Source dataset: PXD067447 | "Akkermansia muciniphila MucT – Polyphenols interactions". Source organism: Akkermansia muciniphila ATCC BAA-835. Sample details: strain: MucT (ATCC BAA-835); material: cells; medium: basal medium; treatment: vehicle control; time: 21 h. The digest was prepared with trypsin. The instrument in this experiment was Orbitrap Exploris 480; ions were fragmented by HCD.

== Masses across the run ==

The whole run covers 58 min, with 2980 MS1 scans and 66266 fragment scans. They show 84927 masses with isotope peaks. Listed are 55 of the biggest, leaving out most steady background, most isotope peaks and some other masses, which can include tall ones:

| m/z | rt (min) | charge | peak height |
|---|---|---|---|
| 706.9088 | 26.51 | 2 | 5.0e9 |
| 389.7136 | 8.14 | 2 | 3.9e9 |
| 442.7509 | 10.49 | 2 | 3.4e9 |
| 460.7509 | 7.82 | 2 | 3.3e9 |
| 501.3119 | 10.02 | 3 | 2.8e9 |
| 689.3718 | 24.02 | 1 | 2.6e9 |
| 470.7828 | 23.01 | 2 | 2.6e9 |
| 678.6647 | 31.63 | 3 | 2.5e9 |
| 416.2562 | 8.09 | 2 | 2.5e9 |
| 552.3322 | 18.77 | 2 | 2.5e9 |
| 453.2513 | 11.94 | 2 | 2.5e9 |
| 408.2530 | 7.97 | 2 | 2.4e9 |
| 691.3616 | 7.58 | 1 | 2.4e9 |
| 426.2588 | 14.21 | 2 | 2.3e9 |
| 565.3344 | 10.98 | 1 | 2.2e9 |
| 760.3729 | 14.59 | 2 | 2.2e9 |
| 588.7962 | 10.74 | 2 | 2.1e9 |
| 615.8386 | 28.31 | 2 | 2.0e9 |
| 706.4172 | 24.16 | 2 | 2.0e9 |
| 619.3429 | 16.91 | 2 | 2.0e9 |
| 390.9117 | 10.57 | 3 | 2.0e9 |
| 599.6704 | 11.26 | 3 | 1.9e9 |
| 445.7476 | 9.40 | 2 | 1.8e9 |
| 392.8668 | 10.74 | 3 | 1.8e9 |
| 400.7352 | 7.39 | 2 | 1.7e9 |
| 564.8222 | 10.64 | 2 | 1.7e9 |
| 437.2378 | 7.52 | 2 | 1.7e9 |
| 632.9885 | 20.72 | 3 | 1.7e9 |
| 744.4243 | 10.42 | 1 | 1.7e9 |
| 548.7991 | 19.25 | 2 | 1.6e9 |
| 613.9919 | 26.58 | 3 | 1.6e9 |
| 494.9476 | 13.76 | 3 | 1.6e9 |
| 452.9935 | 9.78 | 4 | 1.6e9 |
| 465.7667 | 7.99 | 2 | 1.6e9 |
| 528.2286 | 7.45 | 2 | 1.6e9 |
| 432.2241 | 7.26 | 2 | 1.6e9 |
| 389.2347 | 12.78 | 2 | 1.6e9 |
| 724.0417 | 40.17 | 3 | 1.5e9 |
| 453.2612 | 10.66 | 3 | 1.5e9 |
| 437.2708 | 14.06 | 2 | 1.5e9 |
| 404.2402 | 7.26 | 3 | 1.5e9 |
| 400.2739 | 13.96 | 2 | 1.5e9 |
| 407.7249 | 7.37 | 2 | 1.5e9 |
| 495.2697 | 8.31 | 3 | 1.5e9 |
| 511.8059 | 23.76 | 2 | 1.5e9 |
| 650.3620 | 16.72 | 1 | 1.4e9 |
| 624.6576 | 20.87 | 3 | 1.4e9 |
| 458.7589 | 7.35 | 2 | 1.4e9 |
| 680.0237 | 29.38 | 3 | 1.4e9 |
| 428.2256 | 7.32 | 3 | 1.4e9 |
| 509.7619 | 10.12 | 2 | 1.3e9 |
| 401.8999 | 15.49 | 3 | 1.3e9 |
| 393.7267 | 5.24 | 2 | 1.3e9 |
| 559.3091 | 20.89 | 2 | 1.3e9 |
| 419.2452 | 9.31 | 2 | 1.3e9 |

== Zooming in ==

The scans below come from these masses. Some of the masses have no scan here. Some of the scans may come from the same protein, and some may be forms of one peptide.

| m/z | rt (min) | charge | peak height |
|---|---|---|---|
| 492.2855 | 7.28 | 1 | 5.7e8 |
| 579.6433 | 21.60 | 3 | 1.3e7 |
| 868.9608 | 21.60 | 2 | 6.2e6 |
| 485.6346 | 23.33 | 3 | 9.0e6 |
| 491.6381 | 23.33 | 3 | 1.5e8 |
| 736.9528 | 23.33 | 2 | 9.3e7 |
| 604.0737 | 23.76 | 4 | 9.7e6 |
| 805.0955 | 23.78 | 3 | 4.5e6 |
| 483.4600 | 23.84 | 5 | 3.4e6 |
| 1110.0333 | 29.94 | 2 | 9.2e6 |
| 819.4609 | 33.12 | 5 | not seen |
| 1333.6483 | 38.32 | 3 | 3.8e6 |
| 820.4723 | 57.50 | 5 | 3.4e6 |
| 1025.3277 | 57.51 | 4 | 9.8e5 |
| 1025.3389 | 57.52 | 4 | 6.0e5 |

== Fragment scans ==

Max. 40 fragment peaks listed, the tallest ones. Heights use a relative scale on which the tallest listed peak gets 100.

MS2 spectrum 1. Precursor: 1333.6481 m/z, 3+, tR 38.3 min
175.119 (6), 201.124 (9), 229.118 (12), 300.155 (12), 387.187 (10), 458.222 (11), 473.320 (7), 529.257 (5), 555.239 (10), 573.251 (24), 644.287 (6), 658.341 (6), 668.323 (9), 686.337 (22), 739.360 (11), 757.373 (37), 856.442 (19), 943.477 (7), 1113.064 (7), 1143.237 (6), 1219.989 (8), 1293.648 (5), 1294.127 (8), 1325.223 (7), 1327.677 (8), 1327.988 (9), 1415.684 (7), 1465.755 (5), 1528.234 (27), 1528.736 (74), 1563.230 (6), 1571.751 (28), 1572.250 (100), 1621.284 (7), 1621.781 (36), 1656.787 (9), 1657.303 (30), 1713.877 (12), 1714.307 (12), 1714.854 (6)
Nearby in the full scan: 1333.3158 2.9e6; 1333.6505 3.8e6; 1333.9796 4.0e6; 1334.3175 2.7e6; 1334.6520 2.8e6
ID: DLASGELAVSPENESQFAQAREAFETQYAANAEGKLR isolated at M+1
How sure: uncertain
Other contenders: DLASGELAVSPENESQFAQAREAFETQYAAN(deam)AEGKLR [outside chance]; DLASGELAVSPENESQFAQ(deam)AREAFETQYAANAEGKLR [outside chance]; DLASGELAVSPENESQFAQAREAFETQ(deam)YAANAEGKLR [outside chance]
Source protein: Uncharacterized protein (Amuc_2112, B2UPP3), if the peptide is right
Ion assignments, assuming the first:
1572.250: y28²⁺ 13C
1528.736: y27²⁺ 13C
757.373: b8
1621.781: y29²⁺ 13C
1571.751: y28²⁺
1528.234: y27²⁺
573.251: b6
686.337: b7
856.442: b9
300.155: b3
229.118: b2
739.360: b8-H2O
387.187: b4
555.239: b6-H2O
201.124: a2
668.323: b7-H2O
1656.787: y30²⁺
1621.284: y29²⁺
943.477: b10
473.320: y4
175.119: y1
658.341: a7
1563.230: y28-NH3²⁺
1293.648: y23²⁺

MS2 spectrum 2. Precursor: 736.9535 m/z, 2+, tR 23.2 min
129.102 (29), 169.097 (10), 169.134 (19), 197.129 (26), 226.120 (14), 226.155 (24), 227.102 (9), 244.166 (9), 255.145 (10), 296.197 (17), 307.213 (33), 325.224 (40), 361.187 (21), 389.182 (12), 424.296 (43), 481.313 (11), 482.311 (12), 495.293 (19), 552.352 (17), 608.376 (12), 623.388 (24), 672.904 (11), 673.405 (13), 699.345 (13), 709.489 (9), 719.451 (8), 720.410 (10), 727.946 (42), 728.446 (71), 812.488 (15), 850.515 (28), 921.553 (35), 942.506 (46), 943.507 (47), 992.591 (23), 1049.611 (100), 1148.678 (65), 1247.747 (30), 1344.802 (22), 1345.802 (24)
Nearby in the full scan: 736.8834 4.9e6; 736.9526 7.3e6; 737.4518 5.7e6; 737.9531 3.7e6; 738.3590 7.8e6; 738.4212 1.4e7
ID: KPVVGAAIPGTPLPR
How sure: secure
Other contenders: none
Source protein: Uncharacterized protein (Amuc_2112, B2UPP3)
Ion assignments:
1049.611: y11
728.446: prec-H2O²⁺ 13C
1148.678: y12
424.296: b4
727.946: prec-H2O²⁺
325.224: b3
921.553: y9
307.213: b3-H2O
1247.747: y13
850.515: y8
197.129: int(PV)
1345.802: y14 13C
623.388: b7
226.155: b2
992.591: y10
1344.802: y14
495.293: int(PVVGAA)
169.134: int(PV-CO)
296.197: int(PVV)
552.352: b6
673.405: y14²⁺ 13C
482.311: y4
481.313: b5
672.904: y14²⁺
720.410: y7-NH3
255.145: y2-NH3
719.451: b8-NH3

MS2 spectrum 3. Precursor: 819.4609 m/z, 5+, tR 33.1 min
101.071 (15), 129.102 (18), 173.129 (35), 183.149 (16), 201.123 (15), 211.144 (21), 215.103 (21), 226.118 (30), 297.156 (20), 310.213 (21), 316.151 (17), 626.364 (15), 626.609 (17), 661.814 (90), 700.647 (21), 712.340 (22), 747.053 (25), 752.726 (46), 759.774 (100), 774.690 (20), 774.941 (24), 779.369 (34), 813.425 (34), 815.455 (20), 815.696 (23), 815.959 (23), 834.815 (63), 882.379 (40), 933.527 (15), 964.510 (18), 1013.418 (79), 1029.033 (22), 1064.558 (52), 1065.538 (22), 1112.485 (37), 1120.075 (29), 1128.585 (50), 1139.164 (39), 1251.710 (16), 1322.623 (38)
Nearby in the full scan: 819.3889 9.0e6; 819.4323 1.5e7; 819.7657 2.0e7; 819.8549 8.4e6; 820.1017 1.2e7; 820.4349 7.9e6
ID: GFGTVLFLYPLSPAQPQPAAAHAQALRPAKKPQQPQLR
How sure: uncertain
Other contenders: none
Source protein: Uncharacterized protein (Amuc_2112, B2UPP3), if the peptide is right
Ion assignments:
759.774: y21³⁺
834.815: y23³⁺
1139.164: y21²⁺
1251.710: y23²⁺
933.527: y26³⁺
101.071: immonium Q
Looks chimeric with: DVTPLVMCPTEYNR (2+, m/z 819.39): b2 215.103, b3 316.151, y6 779.369, y7 882.379, y8 1013.418, y9 1112.485, y11 1322.623

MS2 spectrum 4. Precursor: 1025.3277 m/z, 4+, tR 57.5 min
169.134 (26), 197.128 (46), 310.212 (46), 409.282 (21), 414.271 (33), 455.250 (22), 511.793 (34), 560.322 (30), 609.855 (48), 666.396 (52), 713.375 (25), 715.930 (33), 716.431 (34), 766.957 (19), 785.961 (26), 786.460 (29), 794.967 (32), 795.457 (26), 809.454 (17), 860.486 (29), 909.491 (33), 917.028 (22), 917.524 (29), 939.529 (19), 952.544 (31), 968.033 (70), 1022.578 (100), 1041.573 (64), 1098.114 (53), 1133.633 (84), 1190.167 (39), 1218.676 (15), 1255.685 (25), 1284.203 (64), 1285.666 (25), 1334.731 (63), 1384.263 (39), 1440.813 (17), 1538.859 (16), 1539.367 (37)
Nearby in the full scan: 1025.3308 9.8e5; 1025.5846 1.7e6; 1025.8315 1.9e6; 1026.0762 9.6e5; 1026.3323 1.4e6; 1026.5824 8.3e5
ID: VKHSGGFPVIPVIVTGMLALFGFLGYQILKDKEEPVAK
How sure: probable
Other contenders: none
Source protein: Uncharacterized protein (Amuc_2112, B2UPP3)
Ion assignments:
1022.578: b10
1133.633: y20²⁺
968.033: y17²⁺
1284.203: y23²⁺
1041.573: y18²⁺
1334.731: y24²⁺
1098.114: y19²⁺
666.396: b13²⁺
609.855: b12²⁺
197.128: int(PV)
310.212: int(PVI)
1384.263: y25²⁺
1190.167: y21²⁺
1539.367: y28²⁺ 13C
716.431: b14²⁺ 13C
511.793: b10²⁺
909.491: b9
414.271: y4
715.930: b14²⁺
794.967: b16²⁺
952.544: b19²⁺
560.322: b11²⁺
786.460: b16-NH3²⁺
917.524: b18²⁺ 13C
860.486: b17²⁺
785.961: b16-H2O²⁺
169.134: int(PV-CO)
1255.685: y22²⁺
713.375: b7
455.250: b9²⁺
917.028: b18²⁺
409.282: int(VIPV)
939.529: y16²⁺
1440.813: y26²⁺
809.454: y14²⁺
1538.859: y28²⁺

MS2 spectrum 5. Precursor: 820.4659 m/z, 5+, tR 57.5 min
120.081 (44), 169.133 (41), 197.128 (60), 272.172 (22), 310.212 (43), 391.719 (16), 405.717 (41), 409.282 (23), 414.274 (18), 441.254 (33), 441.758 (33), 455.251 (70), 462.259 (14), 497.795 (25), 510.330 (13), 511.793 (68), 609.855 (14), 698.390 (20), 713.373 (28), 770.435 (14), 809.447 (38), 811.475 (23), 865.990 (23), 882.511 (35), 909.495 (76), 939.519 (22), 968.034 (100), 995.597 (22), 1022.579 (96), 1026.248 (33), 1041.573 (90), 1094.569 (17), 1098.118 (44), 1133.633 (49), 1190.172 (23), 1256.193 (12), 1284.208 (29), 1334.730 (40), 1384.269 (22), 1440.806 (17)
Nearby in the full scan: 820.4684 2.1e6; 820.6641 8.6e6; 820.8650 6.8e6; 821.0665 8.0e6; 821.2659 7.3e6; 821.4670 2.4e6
The same neutral mass as scan 4, in a different charge state and at about the same time. The peaks in common include scan 4's y18²⁺, y19²⁺, y20²⁺, y21²⁺, y23²⁺, y24²⁺, y25²⁺ and y26²⁺.
ID: VKHSGGFPVIPVIVTGMLALFGFLGYQILKDKEEPVAK
How sure: probable
Other contenders: none
Source protein: Uncharacterized protein (Amuc_2112, B2UPP3)
Ion assignments:
968.034: y17²⁺
1022.579: b10
1041.573: y18²⁺
909.495: b9
455.251: b9²⁺
511.793: b10²⁺
197.128: int(PV)
1133.633: y20²⁺
1098.118: y19²⁺
120.081: immonium F
310.212: int(PVI)
169.133: int(PV-CO)
405.717: b8²⁺
1334.730: y24²⁺
809.447: y14²⁺
1026.248: y28³⁺
1284.208: y23²⁺
713.373: b7
865.990: y15²⁺
1190.172: y21²⁺
409.282: int(VIPV)
939.519: y16²⁺
1384.269: y25²⁺
414.274: y4
1440.806: y26²⁺
391.719: y7-H2O²⁺
609.855: b12²⁺
510.330: int(PVIVT)

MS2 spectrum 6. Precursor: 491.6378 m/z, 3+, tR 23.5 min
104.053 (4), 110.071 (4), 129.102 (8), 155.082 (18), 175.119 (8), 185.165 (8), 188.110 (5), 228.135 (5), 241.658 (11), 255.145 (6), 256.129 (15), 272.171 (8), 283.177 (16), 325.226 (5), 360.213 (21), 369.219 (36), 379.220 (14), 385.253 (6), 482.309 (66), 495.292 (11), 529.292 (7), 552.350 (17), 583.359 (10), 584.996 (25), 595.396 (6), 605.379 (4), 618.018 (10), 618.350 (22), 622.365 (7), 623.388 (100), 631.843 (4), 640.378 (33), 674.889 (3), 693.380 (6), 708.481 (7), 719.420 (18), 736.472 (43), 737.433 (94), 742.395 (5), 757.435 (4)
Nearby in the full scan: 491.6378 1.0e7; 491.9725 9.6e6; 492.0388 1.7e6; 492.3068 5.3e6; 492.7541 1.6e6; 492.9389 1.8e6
The same neutral mass as scan 2, in a different charge state and at about the same time. Shared peaks include scan 2's b3, b6, b7 and y4.
ID: KPVVGAAIPGTPLPR
How sure: secure
Other contenders: none
Source protein: Uncharacterized protein (Amuc_2112, B2UPP3)
Ion assignments:
623.388: b7
737.433: y7
482.309: y4
736.472: b8
369.219: y7²⁺
640.378: y6
360.213: y7-H2O²⁺
719.420: y7-H2O
155.082: int(PG)
552.350: b6
283.177: y5-H2O²⁺
256.129: int(PGT)
495.292: int(PVVGAA)
241.658: y4²⁺
583.359: y5
272.171: y2
175.119: y1
622.365: y6-H2O
708.481: a8
255.145: y2-NH3
385.253: y3
595.396: a7
325.226: b3
228.135: int(VGA)
605.379: b7-H2O

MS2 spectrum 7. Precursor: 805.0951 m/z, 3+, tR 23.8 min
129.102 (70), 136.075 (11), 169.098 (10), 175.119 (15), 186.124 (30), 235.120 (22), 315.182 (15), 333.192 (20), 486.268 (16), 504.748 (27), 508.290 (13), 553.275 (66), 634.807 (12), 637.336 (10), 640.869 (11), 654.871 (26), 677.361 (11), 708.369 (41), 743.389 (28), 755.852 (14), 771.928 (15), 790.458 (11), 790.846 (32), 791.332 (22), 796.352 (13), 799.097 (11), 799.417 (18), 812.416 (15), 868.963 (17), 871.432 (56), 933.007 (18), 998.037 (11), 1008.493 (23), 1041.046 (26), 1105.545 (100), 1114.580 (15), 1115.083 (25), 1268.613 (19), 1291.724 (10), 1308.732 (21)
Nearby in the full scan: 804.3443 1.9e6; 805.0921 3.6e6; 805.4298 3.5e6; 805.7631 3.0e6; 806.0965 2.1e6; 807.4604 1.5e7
ID: GKFSEKLLNKYPHYAEAYVR
How sure: secure
Other contenders: none
Source protein: Uncharacterized protein (Amuc_2112, B2UPP3)
Ion assignments:
1105.545: y9
553.275: y9²⁺
871.432: y7
708.369: y6
186.124: b2
743.389: y18³⁺
504.748: y8²⁺
654.871: b11²⁺
1041.046: y17²⁺
1115.083: y18²⁺ 13C
1008.493: y8
235.120: int(PH)
1308.732: b11
333.192: b3
1268.613: y10
933.007: y15²⁺
799.417: prec-NH3³⁺
868.963: y14²⁺
175.119: y1
1114.580: y18²⁺
812.416: y13²⁺
315.182: b3-H2O
771.928: b13²⁺
508.290: y4
634.807: y10²⁺
799.097: prec-H2O³⁺
677.361: b6
136.075: immonium Y
169.098: b2-NH3
637.336: y5

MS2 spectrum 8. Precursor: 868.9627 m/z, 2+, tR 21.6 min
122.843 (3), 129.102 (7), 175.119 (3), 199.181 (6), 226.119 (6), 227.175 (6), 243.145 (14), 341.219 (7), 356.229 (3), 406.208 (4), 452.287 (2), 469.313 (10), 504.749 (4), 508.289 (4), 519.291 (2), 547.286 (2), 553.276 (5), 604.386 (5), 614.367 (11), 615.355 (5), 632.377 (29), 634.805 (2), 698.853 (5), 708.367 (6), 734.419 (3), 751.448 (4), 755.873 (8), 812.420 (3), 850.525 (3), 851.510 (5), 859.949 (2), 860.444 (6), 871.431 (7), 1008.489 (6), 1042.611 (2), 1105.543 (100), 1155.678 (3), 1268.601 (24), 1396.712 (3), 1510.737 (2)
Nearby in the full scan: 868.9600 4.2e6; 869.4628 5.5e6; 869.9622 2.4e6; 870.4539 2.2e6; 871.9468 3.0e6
Against scan 7, the neutral mass is about 676.35 Da lighter. Shared peaks include scan 7's y7, y8, y8²⁺, y9, y9²⁺, y10, y10²⁺ and y13²⁺. Shifted by that mass: that scan's b11 to 632.377 (b5 here).
ID: LLNKYPHYAEAYVR
How sure: secure
Other contenders: none
Source protein: Uncharacterized protein (Amuc_2112, B2UPP3)
Ion assignments:
1105.543: y9
632.377: b5
1268.601: y10
243.145: int(NK)
614.367: b5-H2O
469.313: b4
755.873: y12²⁺
341.219: b3
871.431: y7
860.444: prec-NH3²⁺
227.175: b2
1008.489: y8
199.181: a2
708.367: y6
553.276: y9²⁺
615.355: b5-NH3
604.386: a5
698.853: y11²⁺
508.289: y4
406.208: int(NKY)
504.749: y8²⁺
175.119: y1
812.420: y13²⁺
356.229: int(LNK)
1396.712: y11
452.287: b4-NH3
634.805: y10²⁺
519.291: int(LNKY)
859.949: prec-H2O²⁺
1510.737: y12

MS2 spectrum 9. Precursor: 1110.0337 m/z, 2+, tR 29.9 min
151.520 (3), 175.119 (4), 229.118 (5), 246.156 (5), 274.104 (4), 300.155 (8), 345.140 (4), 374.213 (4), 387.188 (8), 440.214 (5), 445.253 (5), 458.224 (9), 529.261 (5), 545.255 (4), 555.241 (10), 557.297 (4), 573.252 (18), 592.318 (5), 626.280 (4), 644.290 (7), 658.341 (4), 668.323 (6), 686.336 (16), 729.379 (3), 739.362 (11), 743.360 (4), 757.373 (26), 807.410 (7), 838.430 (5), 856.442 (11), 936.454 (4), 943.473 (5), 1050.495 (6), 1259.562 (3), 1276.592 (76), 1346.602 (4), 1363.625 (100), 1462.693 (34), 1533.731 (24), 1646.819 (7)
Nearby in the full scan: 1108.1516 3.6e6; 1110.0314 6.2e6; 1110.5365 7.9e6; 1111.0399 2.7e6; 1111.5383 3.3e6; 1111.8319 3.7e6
ID: DLASGELAVSPENESQFAQAR
How sure: secure
Other contenders: none
Source protein: Uncharacterized protein (Amuc_2112, B2UPP3)
Ion assignments:
1363.625: y12
1276.592: y11
1462.693: y13
757.373: b8
1533.731: y14
573.252: b6
686.336: b7
856.442: b9
739.362: b8-H2O
555.241: b6-H2O
300.155: b3
387.188: b4
1646.819: y15
807.410: y7
1050.495: y9
668.323: b7-H2O
943.473: b10
445.253: y4
838.430: b9-H2O
592.318: y5
246.156: y2
229.118: b2
374.213: y3
545.255: a6
936.454: y8
658.341: a7
1346.602: y12-NH3
274.104: int(SGE)
345.140: int(ESQ)
175.119: y1
729.379: a8
1259.562: y11-NH3

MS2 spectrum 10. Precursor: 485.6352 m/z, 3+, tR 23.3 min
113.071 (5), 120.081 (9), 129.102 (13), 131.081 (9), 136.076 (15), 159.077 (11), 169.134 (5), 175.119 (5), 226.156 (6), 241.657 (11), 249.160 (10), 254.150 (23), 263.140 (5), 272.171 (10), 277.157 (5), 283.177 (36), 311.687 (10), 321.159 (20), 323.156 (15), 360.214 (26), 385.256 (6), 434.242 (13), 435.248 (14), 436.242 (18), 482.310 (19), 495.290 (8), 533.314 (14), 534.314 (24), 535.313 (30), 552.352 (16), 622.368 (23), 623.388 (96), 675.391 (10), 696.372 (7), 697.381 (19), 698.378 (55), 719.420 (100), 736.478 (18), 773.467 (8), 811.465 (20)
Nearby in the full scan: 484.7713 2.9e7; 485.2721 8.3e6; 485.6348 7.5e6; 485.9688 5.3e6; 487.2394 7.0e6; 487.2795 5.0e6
Relative to scan 6, the neutral mass is about 18.01 Da lighter. Recurring here: scan 6's b6, b7, b8, y1, y2, y3, y4 and y4²⁺. Moved by the same mass, divided by the ion's charge: scan 6's y6 to 622.368, y7 to 719.420, y7²⁺ to 360.214.
ID: KPVVGAAIPGT(-h2o)PLPR
How sure: probable
Other contenders: none
Source protein: Uncharacterized protein (Amuc_2112, B2UPP3)
Ion assignments:
719.420: y7
623.388: b7
283.177: y5²⁺
360.214: y7²⁺
622.368: y6
482.310: y4
736.478: b8
552.352: b6
241.657: y4²⁺
272.171: y2
311.687: y6²⁺
495.290: int(PVVGAA)
385.256: y3
226.156: b2
175.119: y1

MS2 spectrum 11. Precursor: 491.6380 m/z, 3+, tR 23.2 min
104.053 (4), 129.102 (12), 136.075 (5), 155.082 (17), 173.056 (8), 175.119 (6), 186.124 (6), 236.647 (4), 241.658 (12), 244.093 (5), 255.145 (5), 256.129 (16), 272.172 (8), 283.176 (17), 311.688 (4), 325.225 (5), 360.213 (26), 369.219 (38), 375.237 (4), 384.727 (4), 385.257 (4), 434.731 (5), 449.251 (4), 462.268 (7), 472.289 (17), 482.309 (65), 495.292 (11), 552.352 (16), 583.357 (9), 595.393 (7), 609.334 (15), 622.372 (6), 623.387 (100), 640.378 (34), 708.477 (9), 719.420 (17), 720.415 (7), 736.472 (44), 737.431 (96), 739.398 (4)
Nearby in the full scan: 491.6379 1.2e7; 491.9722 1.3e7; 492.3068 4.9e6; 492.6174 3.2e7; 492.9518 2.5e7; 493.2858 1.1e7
The same neutral mass as scan 2, at another charge and at about the same time. The peaks in common include that scan's b3, b6, b7 and y4.
ID: KPVVGAAIPGTPLPR
How sure: secure
Other contenders: none
Source protein: Uncharacterized protein (Amuc_2112, B2UPP3)
Ion assignments:
623.387: b7
737.431: y7
482.309: y4
736.472: b8
369.219: y7²⁺
640.378: y6
360.213: y7-H2O²⁺
719.420: y7-H2O
155.082: int(PG)
283.176: y5-H2O²⁺
552.352: b6
256.129: int(PGT)
241.658: y4²⁺
495.292: int(PVVGAA)
583.357: y5
708.477: a8
272.172: y2
595.393: a7
622.372: y6-H2O
175.119: y1
255.145: y2-NH3
325.225: b3
385.257: y3
311.688: y6-H2O²⁺

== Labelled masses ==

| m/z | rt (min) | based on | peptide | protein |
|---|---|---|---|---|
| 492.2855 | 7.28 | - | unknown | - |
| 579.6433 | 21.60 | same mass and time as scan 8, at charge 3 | LLNKYPHYAEAYVR | Uncharacterized protein (B2UPP3) |
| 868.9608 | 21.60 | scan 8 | LLNKYPHYAEAYVR | Uncharacterized protein (B2UPP3) |
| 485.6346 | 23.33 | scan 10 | KPVVGAAIPGT(-h2o)PLPR | Uncharacterized protein (B2UPP3) |
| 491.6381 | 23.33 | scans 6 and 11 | KPVVGAAIPGTPLPR | Uncharacterized protein (B2UPP3) |
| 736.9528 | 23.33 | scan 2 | KPVVGAAIPGTPLPR | Uncharacterized protein (B2UPP3) |
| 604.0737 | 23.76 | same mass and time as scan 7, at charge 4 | GKFSEKLLNKYPHYAEAYVR | Uncharacterized protein (B2UPP3) |
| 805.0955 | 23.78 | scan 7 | GKFSEKLLNKYPHYAEAYVR | Uncharacterized protein (B2UPP3) |
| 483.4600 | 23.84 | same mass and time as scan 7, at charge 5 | GKFSEKLLNKYPHYAEAYVR | Uncharacterized protein (B2UPP3) |
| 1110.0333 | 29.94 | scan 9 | DLASGELAVSPENESQFAQAR | Uncharacterized protein (B2UPP3) |
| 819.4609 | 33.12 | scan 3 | GFGTVLFLYPLSPAQPQPAAAHAQALRPAKKPQQPQLR (uncertain) | Uncharacterized protein (B2UPP3), if the peptide is right |
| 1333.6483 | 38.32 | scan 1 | DLASGELAVSPENESQFAQAREAFETQYAANAEGKLR isolated at M+1 (only a guess) | Uncharacterized protein (B2UPP3), if the peptide is right |
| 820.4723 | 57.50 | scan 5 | VKHSGGFPVIPVIVTGMLALFGFLGYQILKDKEEPVAK | Uncharacterized protein (B2UPP3) |
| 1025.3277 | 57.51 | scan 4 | VKHSGGFPVIPVIVTGMLALFGFLGYQILKDKEEPVAK | Uncharacterized protein (B2UPP3) |
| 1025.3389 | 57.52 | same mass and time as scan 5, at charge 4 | VKHSGGFPVIPVIVTGMLALFGFLGYQILKDKEEPVAK | Uncharacterized protein (B2UPP3) |

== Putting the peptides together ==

- Scans 2, 4, 5, 6, 7, 8, 9, 10 and 11: 5 peptides of Uncharacterized protein (Amuc_2112, B2UPP3). These scans cover residues 57-77, 132-184 and 258-277 of its 969 residues. Scans 1 and 3 may belong here too.